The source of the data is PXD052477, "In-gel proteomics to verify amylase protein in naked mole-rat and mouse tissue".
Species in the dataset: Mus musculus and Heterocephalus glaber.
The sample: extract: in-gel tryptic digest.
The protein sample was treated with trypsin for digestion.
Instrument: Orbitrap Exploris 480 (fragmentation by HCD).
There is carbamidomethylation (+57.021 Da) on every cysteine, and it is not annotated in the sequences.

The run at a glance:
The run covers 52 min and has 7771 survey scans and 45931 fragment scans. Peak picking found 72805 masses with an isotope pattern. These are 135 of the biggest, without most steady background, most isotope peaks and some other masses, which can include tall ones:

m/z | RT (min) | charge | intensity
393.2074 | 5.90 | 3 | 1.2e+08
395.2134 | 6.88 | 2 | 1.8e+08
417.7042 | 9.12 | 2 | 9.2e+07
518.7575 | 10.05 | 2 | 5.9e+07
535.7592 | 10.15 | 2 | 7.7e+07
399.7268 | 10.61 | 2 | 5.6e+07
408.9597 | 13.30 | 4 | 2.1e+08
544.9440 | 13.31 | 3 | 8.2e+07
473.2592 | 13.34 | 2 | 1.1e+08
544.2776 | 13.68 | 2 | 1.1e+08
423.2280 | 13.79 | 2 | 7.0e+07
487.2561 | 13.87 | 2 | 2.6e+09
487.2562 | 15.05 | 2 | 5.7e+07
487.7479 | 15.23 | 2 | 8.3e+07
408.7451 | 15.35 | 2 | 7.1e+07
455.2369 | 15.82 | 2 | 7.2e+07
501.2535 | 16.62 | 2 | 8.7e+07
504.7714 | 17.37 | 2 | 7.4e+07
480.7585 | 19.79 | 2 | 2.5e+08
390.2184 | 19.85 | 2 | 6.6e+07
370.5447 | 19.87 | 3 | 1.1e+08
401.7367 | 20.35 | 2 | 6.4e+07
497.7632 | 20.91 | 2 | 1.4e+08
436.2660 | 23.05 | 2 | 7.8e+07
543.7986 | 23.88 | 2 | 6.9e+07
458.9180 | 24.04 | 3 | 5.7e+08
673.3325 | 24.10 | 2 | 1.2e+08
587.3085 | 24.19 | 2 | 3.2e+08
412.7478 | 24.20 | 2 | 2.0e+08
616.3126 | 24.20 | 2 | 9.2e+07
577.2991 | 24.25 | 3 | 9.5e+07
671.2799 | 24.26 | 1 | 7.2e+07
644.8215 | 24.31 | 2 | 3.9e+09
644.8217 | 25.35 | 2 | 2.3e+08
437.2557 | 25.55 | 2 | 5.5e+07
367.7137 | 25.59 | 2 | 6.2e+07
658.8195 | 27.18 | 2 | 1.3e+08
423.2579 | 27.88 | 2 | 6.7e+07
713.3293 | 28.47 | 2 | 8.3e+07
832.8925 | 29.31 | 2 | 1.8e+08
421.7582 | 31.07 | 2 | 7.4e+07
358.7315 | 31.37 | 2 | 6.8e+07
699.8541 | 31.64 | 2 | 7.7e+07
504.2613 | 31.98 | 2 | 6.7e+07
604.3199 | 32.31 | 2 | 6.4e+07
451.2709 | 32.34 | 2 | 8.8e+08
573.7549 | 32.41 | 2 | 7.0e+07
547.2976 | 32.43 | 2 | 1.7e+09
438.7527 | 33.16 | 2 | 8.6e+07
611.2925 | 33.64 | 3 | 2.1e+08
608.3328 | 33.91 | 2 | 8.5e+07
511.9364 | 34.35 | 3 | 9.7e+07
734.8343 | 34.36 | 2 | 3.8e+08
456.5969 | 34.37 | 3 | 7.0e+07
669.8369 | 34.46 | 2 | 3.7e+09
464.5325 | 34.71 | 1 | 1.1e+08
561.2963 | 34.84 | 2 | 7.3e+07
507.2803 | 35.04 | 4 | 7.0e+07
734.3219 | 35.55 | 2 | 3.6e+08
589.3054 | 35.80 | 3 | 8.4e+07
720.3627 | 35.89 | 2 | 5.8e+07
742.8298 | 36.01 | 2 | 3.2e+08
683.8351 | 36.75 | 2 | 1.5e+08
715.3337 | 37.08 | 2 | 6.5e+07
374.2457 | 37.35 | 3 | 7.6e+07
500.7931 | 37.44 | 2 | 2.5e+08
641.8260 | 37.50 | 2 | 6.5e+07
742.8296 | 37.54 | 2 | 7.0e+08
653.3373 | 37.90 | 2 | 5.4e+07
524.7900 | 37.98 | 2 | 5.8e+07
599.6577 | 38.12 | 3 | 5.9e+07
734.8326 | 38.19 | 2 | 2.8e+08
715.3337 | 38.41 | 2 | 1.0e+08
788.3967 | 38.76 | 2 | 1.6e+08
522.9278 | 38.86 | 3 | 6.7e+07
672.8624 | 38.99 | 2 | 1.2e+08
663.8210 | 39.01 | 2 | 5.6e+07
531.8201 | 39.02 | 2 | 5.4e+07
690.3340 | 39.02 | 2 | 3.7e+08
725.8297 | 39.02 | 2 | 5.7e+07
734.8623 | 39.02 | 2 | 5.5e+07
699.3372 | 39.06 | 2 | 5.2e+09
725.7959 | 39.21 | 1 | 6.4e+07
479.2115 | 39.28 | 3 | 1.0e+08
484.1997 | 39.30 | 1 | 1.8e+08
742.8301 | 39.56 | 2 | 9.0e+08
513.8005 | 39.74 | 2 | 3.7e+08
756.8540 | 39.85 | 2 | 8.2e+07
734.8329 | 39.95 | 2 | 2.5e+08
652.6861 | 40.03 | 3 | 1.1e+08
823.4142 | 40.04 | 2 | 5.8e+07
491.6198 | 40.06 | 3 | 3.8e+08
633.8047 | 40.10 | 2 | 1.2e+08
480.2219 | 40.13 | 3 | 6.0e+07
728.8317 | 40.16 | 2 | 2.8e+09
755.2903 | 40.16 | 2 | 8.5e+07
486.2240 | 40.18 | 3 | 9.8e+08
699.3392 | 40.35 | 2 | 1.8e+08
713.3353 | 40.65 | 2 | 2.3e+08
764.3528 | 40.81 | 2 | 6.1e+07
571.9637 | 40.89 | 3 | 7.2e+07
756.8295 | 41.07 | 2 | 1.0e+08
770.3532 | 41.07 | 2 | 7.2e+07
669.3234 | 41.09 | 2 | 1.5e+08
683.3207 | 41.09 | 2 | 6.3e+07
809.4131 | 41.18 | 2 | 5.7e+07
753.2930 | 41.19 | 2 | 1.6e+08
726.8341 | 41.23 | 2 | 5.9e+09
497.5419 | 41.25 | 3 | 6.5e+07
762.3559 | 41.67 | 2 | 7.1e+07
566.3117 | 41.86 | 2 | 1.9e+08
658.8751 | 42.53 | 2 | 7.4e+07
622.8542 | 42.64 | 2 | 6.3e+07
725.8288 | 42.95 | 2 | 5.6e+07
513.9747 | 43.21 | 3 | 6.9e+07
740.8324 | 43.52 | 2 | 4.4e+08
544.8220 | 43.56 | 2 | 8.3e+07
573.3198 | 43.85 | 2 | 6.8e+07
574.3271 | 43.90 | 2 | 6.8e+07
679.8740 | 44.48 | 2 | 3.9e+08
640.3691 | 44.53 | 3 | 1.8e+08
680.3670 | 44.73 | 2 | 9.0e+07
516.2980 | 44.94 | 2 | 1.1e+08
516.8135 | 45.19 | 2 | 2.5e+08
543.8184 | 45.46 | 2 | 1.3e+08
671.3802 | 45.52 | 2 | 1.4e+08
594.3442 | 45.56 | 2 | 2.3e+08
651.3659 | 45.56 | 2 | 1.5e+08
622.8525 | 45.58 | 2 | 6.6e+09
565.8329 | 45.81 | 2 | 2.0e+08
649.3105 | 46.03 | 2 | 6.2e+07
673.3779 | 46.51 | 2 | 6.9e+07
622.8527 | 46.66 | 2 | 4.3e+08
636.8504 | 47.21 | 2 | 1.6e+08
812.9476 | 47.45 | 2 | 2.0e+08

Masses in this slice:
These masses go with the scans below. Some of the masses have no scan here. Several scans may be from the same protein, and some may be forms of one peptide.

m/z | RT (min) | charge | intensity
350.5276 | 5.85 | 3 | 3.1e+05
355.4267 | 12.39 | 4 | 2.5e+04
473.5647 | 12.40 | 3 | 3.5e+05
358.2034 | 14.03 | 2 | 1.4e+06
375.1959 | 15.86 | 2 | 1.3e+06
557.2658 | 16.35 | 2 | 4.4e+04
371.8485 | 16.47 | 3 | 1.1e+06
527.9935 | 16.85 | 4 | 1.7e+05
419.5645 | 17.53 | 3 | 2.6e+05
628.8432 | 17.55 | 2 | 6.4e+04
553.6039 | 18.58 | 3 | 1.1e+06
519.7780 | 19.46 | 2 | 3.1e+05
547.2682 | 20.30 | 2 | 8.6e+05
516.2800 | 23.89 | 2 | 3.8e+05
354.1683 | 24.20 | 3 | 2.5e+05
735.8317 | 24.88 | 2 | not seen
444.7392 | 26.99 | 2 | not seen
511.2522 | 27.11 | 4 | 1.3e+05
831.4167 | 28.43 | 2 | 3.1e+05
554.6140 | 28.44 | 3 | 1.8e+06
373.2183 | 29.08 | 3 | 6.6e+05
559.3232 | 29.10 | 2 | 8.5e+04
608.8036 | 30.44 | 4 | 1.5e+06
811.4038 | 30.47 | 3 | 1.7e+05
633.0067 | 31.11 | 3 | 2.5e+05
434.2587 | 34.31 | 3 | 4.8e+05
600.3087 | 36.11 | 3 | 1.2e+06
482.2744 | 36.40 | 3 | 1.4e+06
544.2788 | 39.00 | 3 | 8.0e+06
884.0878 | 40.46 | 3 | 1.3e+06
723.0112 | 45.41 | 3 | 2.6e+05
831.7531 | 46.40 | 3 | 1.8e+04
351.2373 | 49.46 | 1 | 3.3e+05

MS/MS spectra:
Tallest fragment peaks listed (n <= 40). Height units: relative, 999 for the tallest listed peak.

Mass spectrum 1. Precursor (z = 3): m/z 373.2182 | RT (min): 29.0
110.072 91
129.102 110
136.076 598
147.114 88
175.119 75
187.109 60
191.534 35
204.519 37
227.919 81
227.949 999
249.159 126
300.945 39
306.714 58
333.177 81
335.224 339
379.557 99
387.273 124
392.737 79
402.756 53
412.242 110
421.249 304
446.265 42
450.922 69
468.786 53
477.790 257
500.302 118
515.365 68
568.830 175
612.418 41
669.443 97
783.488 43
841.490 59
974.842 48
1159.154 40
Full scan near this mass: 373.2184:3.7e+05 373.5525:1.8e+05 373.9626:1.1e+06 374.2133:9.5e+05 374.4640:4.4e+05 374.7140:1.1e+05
Interpretation: YLGDGPKLVR (confidence 99%)
Protein: 26S proteasome regulatory subunit 4 (Psmc1, P62192, Mus musculus)
Assignments: 175.119 (y_1) | 387.273 (y_3) | 515.365 (y_4) | 612.418 (y_5) | 306.714 (y_5^2) | 669.443 (y_6) | 335.224 (y_6^2) | 392.737 (y_7^2) | 841.490 (y_8) | 421.249 (y_8^2) | 477.790 (y_9^2) | 412.242 (y_8-H2O^2) | 468.786 (y_9-H2O^2) | 249.159 (a_2) | 136.076 (immonium Y)

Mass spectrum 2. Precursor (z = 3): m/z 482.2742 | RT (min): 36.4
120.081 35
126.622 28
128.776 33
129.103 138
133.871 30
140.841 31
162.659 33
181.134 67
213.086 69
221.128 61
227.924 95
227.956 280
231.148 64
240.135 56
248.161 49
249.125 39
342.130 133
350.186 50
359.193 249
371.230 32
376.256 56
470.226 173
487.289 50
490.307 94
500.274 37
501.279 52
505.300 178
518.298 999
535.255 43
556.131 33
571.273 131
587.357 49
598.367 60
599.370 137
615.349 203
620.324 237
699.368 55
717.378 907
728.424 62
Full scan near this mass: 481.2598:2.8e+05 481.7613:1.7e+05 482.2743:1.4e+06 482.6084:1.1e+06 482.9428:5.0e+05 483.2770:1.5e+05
Interpretation: KIEFPLPDEKTK (confidence 99%)
Protein: 26S proteasome regulatory subunit 4 (Psmc1, P62192, Mus musculus)
Assignments: 248.161 (y_2) | 376.256 (y_3) | 505.300 (y_4) | 620.324 (y_5) | 717.378 (y_6) | 359.193 (y_6^2) | 371.230 (b_3) | 518.298 (b_4) | 615.349 (b_5) | 129.103 (y_1-H2O) | 487.289 (y_4-H2O) | 699.368 (y_6-H2O) | 350.186 (y_6-H2O^2) | 490.307 (a_4) | 587.357 (a_5) | 213.086 (internal PD) | 342.130 (internal PDE) | 470.226 (internal PDEK) | 571.273 (internal PDEKT) | 120.081 (immonium F)

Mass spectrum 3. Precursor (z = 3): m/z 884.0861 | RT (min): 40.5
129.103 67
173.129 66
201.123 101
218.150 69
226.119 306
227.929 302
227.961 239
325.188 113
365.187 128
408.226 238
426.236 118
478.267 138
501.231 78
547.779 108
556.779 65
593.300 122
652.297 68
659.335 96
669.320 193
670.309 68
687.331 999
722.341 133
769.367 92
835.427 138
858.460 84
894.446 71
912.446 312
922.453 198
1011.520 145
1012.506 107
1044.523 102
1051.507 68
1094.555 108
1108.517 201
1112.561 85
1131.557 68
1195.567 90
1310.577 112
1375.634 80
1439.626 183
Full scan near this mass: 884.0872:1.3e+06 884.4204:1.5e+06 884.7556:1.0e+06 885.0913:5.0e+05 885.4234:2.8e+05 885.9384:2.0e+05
Interpretation: KQEDSVPQVTVEDSGESLEDLM(ox)AK (confidence 99%)
Protein: Ubiquitin-like modifier-activating enzyme 5 (Uba5, G5BKR3, Heterocephalus glaber)
Assignments: 218.150 (y_2) | 365.187 (y_3) | 478.267 (y_4) | 593.300 (y_5) | 722.341 (y_6) | 835.427 (y_7) | 922.453 (y_8) | 1051.507 (y_9) | 1108.517 (y_10) | 1195.567 (y_11) | 1310.577 (y_12) | 1439.626 (y_13) | 501.231 (b_4) | 687.331 (b_6) | 912.446 (b_8) | 1011.520 (b_9) | 1112.561 (b_10) | 556.779 (b_10^2) | 129.103 (y_1-H2O) | 201.123 (y_2-NH3) | 858.460 (y_8-CH4SO) | 1044.523 (y_10-CH4SO) | 1131.557 (y_11-CH4SO) | 1375.634 (y_13-CH4SO) | 669.320 (b_6-H2O) | 670.309 (b_6-NH3) | 894.446 (b_8-H2O) | 1094.555 (b_10-H2O) | 547.779 (b_10-H2O^2) | 659.335 (a_6) | 226.119 (internal PQ) | 325.188 (internal VPQ) | 426.236 (internal PQVT)

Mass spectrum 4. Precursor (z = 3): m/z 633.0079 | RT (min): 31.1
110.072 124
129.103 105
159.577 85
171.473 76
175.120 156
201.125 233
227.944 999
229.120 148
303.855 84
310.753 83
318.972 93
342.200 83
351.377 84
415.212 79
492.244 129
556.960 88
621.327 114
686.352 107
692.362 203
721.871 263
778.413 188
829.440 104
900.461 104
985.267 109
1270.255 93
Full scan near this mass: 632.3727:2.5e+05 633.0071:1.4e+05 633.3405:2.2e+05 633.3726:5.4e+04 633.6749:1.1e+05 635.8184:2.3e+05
Interpretation: EVIIAKDEVAHTVTESR (confidence 99%)
Protein: RAC-beta serine/threonine-protein kinase (Akt2, Q60823, Mus musculus)
Assignments: 175.120 (y_1) | 492.244 (y_4) | 692.362 (y_6) | 415.212 (y_7^2) | 900.461 (y_8) | 686.352 (y_12^2) | 721.871 (y_13^2) | 778.413 (y_14^2) | 229.120 (b_2) | 201.125 (a_2) | 110.072 (immonium H)

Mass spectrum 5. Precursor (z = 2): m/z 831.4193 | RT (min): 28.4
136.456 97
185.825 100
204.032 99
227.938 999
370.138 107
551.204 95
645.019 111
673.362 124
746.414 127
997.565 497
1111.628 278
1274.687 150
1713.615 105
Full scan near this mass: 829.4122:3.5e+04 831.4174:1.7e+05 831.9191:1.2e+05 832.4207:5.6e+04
Interpretation: DGSQYNPVKQQLER (confidence 90%)
Protein: Bifunctional coenzyme A synthase (Coasy, A0AAX6R193, Heterocephalus glaber)
Assignments: 673.362 (y_5) | 997.565 (y_8) | 1111.628 (y_9) | 1274.687 (y_10) | 551.204 (b_5) | 370.138 (b_4-H2O)

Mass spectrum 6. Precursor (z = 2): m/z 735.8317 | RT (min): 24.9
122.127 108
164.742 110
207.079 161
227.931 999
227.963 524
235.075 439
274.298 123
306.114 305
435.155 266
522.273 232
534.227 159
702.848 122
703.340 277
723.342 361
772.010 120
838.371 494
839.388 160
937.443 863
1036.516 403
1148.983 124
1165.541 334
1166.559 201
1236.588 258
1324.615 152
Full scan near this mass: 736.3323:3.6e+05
Interpretation: M(ox)SAEVVDSNPYSR (confidence 99%)
Protein: Ubiquitin-like modifier-activating enzyme 5 (Uba5, G5BKR3, Heterocephalus glaber)
Assignments: 522.273 (y_4) | 723.342 (y_6) | 838.371 (y_7) | 937.443 (y_8) | 1036.516 (y_9) | 1165.541 (y_10) | 1236.588 (y_11) | 235.075 (b_2) | 306.114 (b_3) | 435.155 (b_4) | 534.227 (b_5) | 207.079 (a_2)

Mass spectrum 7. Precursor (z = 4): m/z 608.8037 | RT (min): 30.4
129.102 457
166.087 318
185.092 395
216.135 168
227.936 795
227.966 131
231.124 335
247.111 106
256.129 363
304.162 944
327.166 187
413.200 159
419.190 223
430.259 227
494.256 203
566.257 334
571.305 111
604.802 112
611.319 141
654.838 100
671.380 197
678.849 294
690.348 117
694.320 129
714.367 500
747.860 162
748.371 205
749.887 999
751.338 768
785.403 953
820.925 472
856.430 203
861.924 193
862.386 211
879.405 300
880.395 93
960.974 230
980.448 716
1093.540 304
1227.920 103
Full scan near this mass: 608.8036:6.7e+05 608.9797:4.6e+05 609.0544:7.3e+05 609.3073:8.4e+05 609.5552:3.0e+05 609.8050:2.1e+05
Interpretation: VM(ox)KHPTDLDASKITQGQFDER (confidence 99%)
Protein: Creatine kinase S-type, mitochondrial (Ckmt2, A0AAX6SPK7, Heterocephalus glaber)
Assignments: 304.162 (y_2) | 419.190 (y_3) | 566.257 (y_4) | 694.320 (y_5) | 751.338 (y_6) | 879.405 (y_7) | 980.448 (y_8) | 1093.540 (y_9) | 611.319 (y_10^2) | 654.838 (y_11^2) | 690.348 (y_12^2) | 747.860 (y_13^2) | 861.924 (y_15^2) | 960.974 (y_17^2) | 247.111 (b_2) | 413.200 (b_7^2) | 862.386 (y_7-NH3) | 494.256 (b_4-H2O) | 216.135 (internal SK)

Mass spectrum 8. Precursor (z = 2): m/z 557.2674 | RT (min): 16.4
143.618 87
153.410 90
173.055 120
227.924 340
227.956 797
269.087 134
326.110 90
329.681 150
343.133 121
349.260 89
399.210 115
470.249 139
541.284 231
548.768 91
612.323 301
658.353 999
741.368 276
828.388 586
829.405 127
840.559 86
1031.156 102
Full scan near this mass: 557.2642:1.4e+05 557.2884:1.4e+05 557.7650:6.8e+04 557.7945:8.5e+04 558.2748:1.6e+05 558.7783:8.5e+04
Interpretation: DGLSEAAAHSR (confidence 99%)
Protein: Bifunctional coenzyme A synthase (Coasy, A0AAX6R193, Heterocephalus glaber)
Assignments: 399.210 (y_3) | 470.249 (y_4) | 541.284 (y_5) | 612.323 (y_6) | 741.368 (y_7) | 828.388 (y_8) | 173.055 (b_2)

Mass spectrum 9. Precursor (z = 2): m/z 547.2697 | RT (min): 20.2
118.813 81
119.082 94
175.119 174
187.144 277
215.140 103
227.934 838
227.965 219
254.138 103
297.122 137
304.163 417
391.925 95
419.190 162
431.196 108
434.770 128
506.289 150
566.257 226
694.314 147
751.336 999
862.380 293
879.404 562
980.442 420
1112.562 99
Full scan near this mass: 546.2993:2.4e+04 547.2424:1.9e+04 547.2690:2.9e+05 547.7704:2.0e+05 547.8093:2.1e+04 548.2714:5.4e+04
Compared with scan 7, this peptide measures about 1338.66 Da lighter. Shared peaks include that scan's y_2, y_3, y_4, y_5, y_6, y_7 and y_8.
Interpretation: ITQGQFDER (confidence 99%)
Protein: Creatine kinase S-type, mitochondrial (Ckmt2, A0AAX6SPK7, Heterocephalus glaber)
Assignments: 175.119 (y_1) | 304.163 (y_2) | 419.190 (y_3) | 566.257 (y_4) | 694.314 (y_5) | 751.336 (y_6) | 879.404 (y_7) | 980.442 (y_8) | 215.140 (b_2) | 862.380 (y_7-NH3) | 431.196 (y_7-H2O^2) | 187.144 (a_2)

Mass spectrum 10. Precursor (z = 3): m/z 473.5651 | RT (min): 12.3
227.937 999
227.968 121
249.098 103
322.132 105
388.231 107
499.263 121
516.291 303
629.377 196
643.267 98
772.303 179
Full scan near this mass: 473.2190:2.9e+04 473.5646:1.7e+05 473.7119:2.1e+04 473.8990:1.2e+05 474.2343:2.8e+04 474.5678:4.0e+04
Interpretation: EHQHEEIQNVR (confidence 90%)
Protein: Atlastin-3 (Atl3, Q91YH5, Mus musculus)
Assignments: 388.231 (y_3) | 516.291 (y_4) | 629.377 (y_5) | 499.263 (y_4-NH3) | 249.098 (b_2-H2O) | 643.267 (b_5-H2O) | 322.132 (b_5-H2O^2) | 772.303 (b_6-H2O)

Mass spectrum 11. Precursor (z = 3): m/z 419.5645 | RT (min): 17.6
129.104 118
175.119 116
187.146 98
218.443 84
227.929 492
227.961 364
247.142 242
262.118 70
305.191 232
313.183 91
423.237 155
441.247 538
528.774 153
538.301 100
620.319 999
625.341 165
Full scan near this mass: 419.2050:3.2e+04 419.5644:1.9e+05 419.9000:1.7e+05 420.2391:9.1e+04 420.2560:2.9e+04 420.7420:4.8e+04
Interpretation: SPKQPVPGYQR (confidence 95%)
Protein: Bifunctional coenzyme A synthase (Coasy, A0AAX6R193, Heterocephalus glaber)
Assignments: 175.119 (y_1) | 620.319 (y_5) | 441.247 (b_4) | 538.301 (b_5) | 423.237 (b_4-H2O)

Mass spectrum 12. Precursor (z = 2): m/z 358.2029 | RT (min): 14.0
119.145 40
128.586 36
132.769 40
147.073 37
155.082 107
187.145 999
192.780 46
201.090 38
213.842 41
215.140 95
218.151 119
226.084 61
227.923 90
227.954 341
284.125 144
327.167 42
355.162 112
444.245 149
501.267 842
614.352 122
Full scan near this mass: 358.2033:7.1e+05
Interpretation: TLGPEAK (confidence 98%)
Protein: RAC-beta serine/threonine-protein kinase (Akt2, Q60823, Mus musculus) (or a close relative)
Assignments: 218.151 (y_2) | 444.245 (y_4) | 501.267 (y_5) | 614.352 (y_6) | 215.140 (b_2) | 187.145 (a_2) | 155.082 (internal GP) | 284.125 (internal GPE) | 355.162 (internal GPEA)

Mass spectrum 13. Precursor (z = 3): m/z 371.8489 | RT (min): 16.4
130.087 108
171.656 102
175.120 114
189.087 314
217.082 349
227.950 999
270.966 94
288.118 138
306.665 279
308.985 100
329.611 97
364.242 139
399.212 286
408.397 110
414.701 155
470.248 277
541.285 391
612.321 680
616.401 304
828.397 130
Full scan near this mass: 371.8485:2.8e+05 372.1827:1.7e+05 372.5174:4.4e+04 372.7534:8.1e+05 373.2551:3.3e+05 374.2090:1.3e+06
The same neutral mass as scan 8, in a different charge state and at about the same time. The peaks in common include that scan's y_3, y_4, y_5, y_6 and y_8.
Interpretation: DGLSEAAAHSR (confidence 99%)
Protein: Bifunctional coenzyme A synthase (Coasy, A0AAX6R193, Heterocephalus glaber)
Assignments: 175.120 (y_1) | 399.212 (y_3) | 470.248 (y_4) | 541.285 (y_5) | 612.321 (y_6) | 306.665 (y_6^2) | 828.397 (y_8) | 414.701 (y_8^2) | 189.087 (internal SE-CO) | 217.082 (internal SE) | 288.118 (internal SEA)

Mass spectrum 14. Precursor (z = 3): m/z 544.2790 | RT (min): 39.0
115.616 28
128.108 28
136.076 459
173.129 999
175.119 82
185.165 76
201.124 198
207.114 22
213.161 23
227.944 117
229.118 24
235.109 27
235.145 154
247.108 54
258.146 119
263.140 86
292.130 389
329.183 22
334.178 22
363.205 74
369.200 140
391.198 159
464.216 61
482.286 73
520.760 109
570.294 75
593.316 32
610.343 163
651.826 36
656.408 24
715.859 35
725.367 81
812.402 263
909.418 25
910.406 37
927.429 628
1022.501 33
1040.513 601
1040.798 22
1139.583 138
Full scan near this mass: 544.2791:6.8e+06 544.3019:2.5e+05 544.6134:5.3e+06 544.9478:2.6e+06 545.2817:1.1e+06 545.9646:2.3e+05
Interpretation: SLGAYVIDSDQLGHR (confidence 99%)
Protein: Bifunctional coenzyme A synthase (Coasy, A0AAX6R193, Heterocephalus glaber)
Assignments: 175.119 (y_1) | 369.200 (y_3) | 482.286 (y_4) | 610.343 (y_5) | 725.367 (y_6) | 812.402 (y_7) | 927.429 (y_8) | 464.216 (y_8^2) | 1040.513 (y_9) | 520.760 (y_9^2) | 1139.583 (y_10) | 570.294 (y_10^2) | 651.826 (y_11^2) | 715.859 (y_13^2) | 201.124 (b_2) | 258.146 (b_3) | 329.183 (b_4) | 593.316 (y_5-NH3) | 909.418 (y_8-H2O) | 910.406 (y_8-NH3) | 1022.501 (y_9-H2O) | 173.129 (a_2) | 185.165 (internal VI-CO) | 207.114 (internal AY-CO) | 213.161 (internal VI) | 229.118 (internal ID) | 235.109 (internal AY) | 235.145 (internal YV-CO) | 263.140 (internal YV) | 292.130 (internal GAY) | 334.178 (internal AYV) | 391.198 (internal GAYV) | 136.076 (immonium Y)

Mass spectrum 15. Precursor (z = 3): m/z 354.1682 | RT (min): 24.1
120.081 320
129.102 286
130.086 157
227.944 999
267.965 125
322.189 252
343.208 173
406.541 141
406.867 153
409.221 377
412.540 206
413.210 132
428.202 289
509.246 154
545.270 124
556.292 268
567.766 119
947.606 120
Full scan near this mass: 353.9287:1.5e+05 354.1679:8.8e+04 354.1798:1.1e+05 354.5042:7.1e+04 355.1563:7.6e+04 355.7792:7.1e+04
Interpretation: M(ox)GGKDFSFR (confidence 90%)
Protein: Atlastin-3 (Atl3, Q91YH5, Mus musculus)
Assignments: 322.189 (y_2) | 409.221 (y_3) | 556.292 (y_4) | 120.081 (immonium F)

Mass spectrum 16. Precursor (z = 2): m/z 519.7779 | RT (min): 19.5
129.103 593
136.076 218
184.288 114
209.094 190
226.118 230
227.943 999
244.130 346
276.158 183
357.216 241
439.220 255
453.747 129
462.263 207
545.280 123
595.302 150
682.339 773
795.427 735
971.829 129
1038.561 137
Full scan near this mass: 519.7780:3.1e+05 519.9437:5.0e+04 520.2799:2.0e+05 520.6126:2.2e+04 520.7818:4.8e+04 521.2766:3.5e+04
Interpretation: DKLSGVYEK (confidence 99%)
Protein: Heat shock 70 kDa protein 4 (Hspa4, A0AAX6RI37, Heterocephalus glaber)
Assignments: 276.158 (y_2) | 439.220 (y_3) | 595.302 (y_5) | 682.339 (y_6) | 795.427 (y_7) | 462.263 (y_8^2) | 244.130 (b_2) | 357.216 (b_3) | 129.103 (y_1-H2O) | 453.747 (y_8-NH3^2) | 226.118 (b_2-H2O) | 136.076 (immonium Y)

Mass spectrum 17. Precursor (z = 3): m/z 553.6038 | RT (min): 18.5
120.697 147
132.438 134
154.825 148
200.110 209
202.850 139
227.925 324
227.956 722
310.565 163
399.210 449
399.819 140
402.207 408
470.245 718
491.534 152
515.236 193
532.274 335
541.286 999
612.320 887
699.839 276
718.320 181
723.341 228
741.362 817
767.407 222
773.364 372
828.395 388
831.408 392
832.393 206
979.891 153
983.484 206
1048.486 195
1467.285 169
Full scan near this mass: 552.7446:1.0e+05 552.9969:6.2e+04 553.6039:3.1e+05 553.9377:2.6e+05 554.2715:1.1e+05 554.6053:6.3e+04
Relative to scan 13, this peptide measures about 545.26 Da heavier. Recurring here: scan 13's y_3, y_4, y_5, y_6 and y_8.
Interpretation: IM(ox)ERDGLSEAAAHSR (confidence 99%)
Protein: Bifunctional coenzyme A synthase (Coasy, A0AAX6R193, Heterocephalus glaber)
Assignments: 399.210 (y_3) | 200.110 (y_3^2) | 470.245 (y_4) | 541.286 (y_5) | 612.320 (y_6) | 741.362 (y_7) | 828.395 (y_8) | 699.839 (y_13^2) | 773.364 (y_14^2) | 718.320 (b_6) | 831.408 (b_7) | 723.341 (y_7-H2O) | 767.407 (b_7-CH4SO) | 983.484 (b_9-CH4SO) | 515.236 (b_9-H2O^2)

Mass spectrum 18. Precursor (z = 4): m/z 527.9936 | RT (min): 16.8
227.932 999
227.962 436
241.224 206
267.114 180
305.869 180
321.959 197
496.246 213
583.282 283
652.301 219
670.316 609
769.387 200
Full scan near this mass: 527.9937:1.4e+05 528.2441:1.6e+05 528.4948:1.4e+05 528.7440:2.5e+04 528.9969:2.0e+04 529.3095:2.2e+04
Interpretation: DQSHKENEEDKVSSSSFR (confidence 60%)
Protein: Bifunctional coenzyme A synthase (Coasy, A0AAX6R193, Heterocephalus glaber), if the peptide is right
Assignments: 496.246 (y_4) | 583.282 (y_5) | 670.316 (y_6) | 769.387 (y_7) | 652.301 (y_6-H2O)

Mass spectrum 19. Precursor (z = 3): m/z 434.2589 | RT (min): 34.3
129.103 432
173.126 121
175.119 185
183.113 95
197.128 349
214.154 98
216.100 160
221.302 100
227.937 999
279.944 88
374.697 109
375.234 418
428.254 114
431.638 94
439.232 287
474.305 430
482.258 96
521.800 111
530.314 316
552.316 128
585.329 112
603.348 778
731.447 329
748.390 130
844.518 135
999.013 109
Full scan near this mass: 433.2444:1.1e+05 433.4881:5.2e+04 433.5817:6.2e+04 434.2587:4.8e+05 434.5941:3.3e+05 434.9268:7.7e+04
Interpretation: QLTNLKEVSLR (confidence 99%)
Protein: Tubulin-specific chaperone E (TBCE, A0A0P6JWI9, Heterocephalus glaber)
Assignments: 175.119 (y_1) | 375.234 (y_3) | 474.305 (y_4) | 603.348 (y_5) | 731.447 (y_6) | 844.518 (y_7) | 530.314 (y_9^2) | 585.329 (y_5-H2O) | 521.800 (y_9-NH3^2) | 439.232 (b_4-H2O) | 552.316 (b_5-H2O) | 214.154 (a_2) | 428.254 (parent-H2O^3) | 216.100 (internal TN)

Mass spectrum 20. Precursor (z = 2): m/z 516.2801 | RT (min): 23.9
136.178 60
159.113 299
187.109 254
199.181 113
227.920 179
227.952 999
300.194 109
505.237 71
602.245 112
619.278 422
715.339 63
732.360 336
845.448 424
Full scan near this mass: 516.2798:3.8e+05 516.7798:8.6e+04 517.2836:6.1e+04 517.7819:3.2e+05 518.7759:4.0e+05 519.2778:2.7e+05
Interpretation: SVLLNNSER (confidence 99%)
Protein: tRNA (cytosine(34)-C(5))-methyltransferase (NSUN2, A0A0P6J3Q6, Heterocephalus glaber)
Assignments: 505.237 (y_4) | 619.278 (y_5) | 732.360 (y_6) | 845.448 (y_7) | 187.109 (b_2) | 300.194 (b_3) | 602.245 (y_5-NH3) | 715.339 (y_6-NH3) | 159.113 (a_2)

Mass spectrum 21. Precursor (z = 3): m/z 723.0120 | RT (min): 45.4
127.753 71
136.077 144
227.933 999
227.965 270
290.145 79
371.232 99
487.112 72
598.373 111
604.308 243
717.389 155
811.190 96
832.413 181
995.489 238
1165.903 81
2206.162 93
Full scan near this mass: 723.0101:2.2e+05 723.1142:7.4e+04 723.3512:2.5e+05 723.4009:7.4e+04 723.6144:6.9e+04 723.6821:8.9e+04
Interpretation: GTGGVDTEAVADVYDISNIDR (confidence 90%)
Protein: Creatine kinase S-type, mitochondrial (Ckmt2, A0AAX6SPK7, Heterocephalus glaber)
Assignments: 290.145 (y_2) | 604.308 (y_5) | 717.389 (y_6) | 832.413 (y_7) | 995.489 (y_8) | 136.077 (immonium Y)

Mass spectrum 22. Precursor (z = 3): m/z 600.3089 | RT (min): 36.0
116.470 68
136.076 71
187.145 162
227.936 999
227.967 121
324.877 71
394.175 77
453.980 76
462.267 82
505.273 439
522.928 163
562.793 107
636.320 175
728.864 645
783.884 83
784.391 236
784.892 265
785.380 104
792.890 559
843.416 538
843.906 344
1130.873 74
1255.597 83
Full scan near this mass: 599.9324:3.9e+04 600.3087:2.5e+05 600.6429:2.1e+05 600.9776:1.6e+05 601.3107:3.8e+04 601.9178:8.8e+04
Interpretation: ITQGQFDERYVLSSR (confidence 99%)
Protein: Creatine kinase S-type, mitochondrial (Ckmt2, A0AAX6SPK7, Heterocephalus glaber)
Assignments: 462.267 (y_4) | 505.273 (y_8^2) | 562.793 (y_9^2) | 636.320 (y_10^2) | 728.864 (y_12^2) | 792.890 (y_13^2) | 843.416 (y_14^2) | 783.884 (y_13-H2O^2) | 784.391 (y_13-NH3^2) | 187.145 (a_2) | 136.076 (immonium Y) | 784.892 (y_13-NH3^2+i)

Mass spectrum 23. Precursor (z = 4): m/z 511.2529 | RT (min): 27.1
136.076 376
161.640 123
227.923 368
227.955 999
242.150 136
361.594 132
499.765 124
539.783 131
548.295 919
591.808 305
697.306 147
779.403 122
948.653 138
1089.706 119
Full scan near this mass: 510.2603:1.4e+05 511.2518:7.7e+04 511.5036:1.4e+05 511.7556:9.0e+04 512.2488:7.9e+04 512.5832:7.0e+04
Interpretation: LQEDPNYSPQRFPSAHR (confidence 90%)
Protein: Large proline-rich protein BAG6 (Bag6, A0AAX6PA12, Heterocephalus glaber)
Assignments: 499.765 (y_8^2) | 548.295 (y_9^2) | 591.808 (y_10^2) | 242.150 (b_2) | 697.306 (b_6) | 539.783 (y_9-NH3^2) | 136.076 (immonium Y)

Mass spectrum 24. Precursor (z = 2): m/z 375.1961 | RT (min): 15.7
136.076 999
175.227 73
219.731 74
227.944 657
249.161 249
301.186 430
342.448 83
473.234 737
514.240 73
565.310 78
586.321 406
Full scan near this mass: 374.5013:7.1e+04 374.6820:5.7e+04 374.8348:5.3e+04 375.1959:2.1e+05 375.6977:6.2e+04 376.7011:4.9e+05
Interpretation: YLGDGPK (confidence 98%)
Protein: 26S proteasome regulatory subunit 4 (Psmc1, P62192, Mus musculus)
Assignments: 301.186 (y_3) | 473.234 (y_5) | 586.321 (y_6) | 249.161 (a_2) | 136.076 (immonium Y)

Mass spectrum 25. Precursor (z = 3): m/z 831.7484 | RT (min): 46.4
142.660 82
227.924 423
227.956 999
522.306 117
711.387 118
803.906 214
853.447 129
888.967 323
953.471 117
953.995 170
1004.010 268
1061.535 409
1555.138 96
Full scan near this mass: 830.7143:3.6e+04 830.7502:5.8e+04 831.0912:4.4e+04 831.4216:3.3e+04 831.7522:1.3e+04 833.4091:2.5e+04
Interpretation: GTGGVDTEAVADVYDISNIDRIGR (confidence 90%)
Protein: Creatine kinase S-type, mitochondrial (Ckmt2, A0AAX6SPK7, Heterocephalus glaber)
Assignments: 522.306 (y_9^2) | 803.906 (y_14^2) | 853.447 (y_15^2) | 888.967 (y_16^2) | 953.471 (y_17^2) | 1004.010 (y_18^2) | 1061.535 (y_19^2)

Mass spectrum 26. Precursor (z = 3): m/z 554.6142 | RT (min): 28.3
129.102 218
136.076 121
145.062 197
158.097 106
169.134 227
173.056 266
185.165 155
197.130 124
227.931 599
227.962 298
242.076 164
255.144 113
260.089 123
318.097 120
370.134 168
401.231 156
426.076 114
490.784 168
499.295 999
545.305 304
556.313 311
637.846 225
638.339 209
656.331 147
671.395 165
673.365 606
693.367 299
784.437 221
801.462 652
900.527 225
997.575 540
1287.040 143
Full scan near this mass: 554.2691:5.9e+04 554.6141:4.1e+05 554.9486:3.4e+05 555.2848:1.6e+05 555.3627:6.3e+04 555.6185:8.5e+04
Interpretation: DGSQYNPVKQQLER (confidence 99%)
Protein: Bifunctional coenzyme A synthase (Coasy, A0AAX6R193, Heterocephalus glaber)
Assignments: 545.305 (y_4) | 673.365 (y_5) | 801.462 (y_6) | 401.231 (y_6^2) | 900.527 (y_7) | 997.575 (y_8) | 499.295 (y_8^2) | 556.313 (y_9^2) | 637.846 (y_10^2) | 173.056 (b_2) | 260.089 (b_3) | 656.331 (y_5-NH3) | 784.437 (y_6-NH3) | 490.784 (y_8-NH3^2) | 693.367 (y_11-NH3^2) | 242.076 (b_3-H2O) | 370.134 (b_4-H2O) | 145.062 (a_2) | 169.134 (internal PV-CO) | 197.130 (internal PV) | 136.076 (immonium Y)

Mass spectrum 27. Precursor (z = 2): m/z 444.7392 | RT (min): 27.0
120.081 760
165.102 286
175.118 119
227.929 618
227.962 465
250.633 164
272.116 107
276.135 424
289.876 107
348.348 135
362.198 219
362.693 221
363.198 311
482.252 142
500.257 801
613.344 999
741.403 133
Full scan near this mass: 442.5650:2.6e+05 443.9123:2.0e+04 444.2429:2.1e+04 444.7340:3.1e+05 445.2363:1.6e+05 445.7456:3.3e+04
Interpretation: FQIHTSR (confidence 99%)
Protein: 26S proteasome regulatory subunit 4 (Psmc1, P62192, Mus musculus)
Assignments: 175.118 (y_1) | 363.198 (y_3) | 500.257 (y_4) | 250.633 (y_4^2) | 613.344 (y_5) | 741.403 (y_6) | 276.135 (b_2) | 482.252 (y_4-H2O) | 362.198 (y_6-H2O^2) | 362.693 (y_6-NH3^2) | 120.081 (immonium F)

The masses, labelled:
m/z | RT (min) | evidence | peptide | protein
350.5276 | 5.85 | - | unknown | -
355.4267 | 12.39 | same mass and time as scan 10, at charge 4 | EHQHEEIQNVR | Atl3
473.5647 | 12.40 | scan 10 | EHQHEEIQNVR | Atl3
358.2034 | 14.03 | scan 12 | TLGPEAK | Akt2 (or a close relative)
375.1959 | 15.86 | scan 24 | YLGDGPK | Psmc1
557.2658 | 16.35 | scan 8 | DGLSEAAAHSR | Coasy
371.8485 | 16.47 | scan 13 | DGLSEAAAHSR | Coasy
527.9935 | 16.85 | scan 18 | DQSHKENEEDKVSSSSFR (uncertain) | Coasy, if the peptide is right
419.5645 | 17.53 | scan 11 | SPKQPVPGYQR | Coasy
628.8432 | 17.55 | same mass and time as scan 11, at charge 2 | SPKQPVPGYQR | Coasy
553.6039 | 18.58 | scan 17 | IM(ox)ERDGLSEAAAHSR | Coasy
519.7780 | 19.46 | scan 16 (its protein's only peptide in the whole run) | DKLSGVYEK | Hspa4 (rests on one peptide)
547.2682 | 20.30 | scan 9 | ITQGQFDER | Ckmt2
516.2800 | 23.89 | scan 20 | SVLLNNSER | NSUN2
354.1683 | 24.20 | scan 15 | M(ox)GGKDFSFR | Atl3
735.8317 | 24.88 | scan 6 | M(ox)SAEVVDSNPYSR | Uba5
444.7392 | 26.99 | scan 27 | FQIHTSR | Psmc1
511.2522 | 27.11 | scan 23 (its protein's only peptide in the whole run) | LQEDPNYSPQRFPSAHR | Bag6 (rests on one peptide)
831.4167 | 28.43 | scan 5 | DGSQYNPVKQQLER | Coasy
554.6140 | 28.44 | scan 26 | DGSQYNPVKQQLER | Coasy
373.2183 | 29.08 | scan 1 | YLGDGPKLVR | Psmc1
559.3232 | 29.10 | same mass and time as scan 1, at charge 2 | YLGDGPKLVR | Psmc1
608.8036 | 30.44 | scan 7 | VM(ox)KHPTDLDASKITQGQFDER | Ckmt2
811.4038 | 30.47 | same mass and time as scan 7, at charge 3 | VM(ox)KHPTDLDASKITQGQFDER | Ckmt2
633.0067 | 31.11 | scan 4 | EVIIAKDEVAHTVTESR | Akt2
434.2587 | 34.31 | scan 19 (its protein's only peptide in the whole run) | QLTNLKEVSLR | TBCE (rests on one peptide)
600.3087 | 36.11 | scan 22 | ITQGQFDERYVLSSR | Ckmt2
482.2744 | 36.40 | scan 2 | KIEFPLPDEKTK | Psmc1
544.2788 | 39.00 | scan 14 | SLGAYVIDSDQLGHR | Coasy
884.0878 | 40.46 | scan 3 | KQEDSVPQVTVEDSGESLEDLM(ox)AK | Uba5
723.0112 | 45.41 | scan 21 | GTGGVDTEAVADVYDISNIDR | Ckmt2
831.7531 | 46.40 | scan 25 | GTGGVDTEAVADVYDISNIDRIGR | Ckmt2
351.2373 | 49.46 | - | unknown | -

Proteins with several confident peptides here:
- Scans 1, 2, 24 and 27: 4 peptides of 26S proteasome regulatory subunit 4 (Psmc1, P62192, Mus musculus). These scans cover residues 259-268, 350-361 and 365-371 of its 440 residues.
- Scans 3 and 6: 2 peptides of Ubiquitin-like modifier-activating enzyme 5 (Uba5, G5BKR3, Heterocephalus glaber). These scans cover residues 43-55 and 377-400 of its 404 residues.
- Scans 4 and 12: 2 peptides of RAC-beta serine/threonine-protein kinase (Akt2, Q60823, Mus musculus). These scans cover residues 186-202 and 372-378 of its 481 residues. 1 of the peptides could also come from a close relative.
- Scans 5, 8, 11, 13, 14, 17 and 26: 5 peptides of Bifunctional coenzyme A synthase (Coasy, A0AAX6R193, Heterocephalus glaber). These scans cover residues 122-135, 183-193, 383-397 and 503-517 of its 567 residues. Scan 18 may belong here too.
- Scans 7, 9, 21, 22 and 25: 5 peptides of Creatine kinase S-type, mitochondrial (Ckmt2, A0AAX6SPK7, Heterocephalus glaber). These scans cover residues 169-195 and 386-409 of its 450 residues.
- Scans 10 and 15: 2 peptides of Atlastin-3 (Atl3, Q91YH5, Mus musculus). These scans cover residues 240-250 and 404-412 of its 541 residues.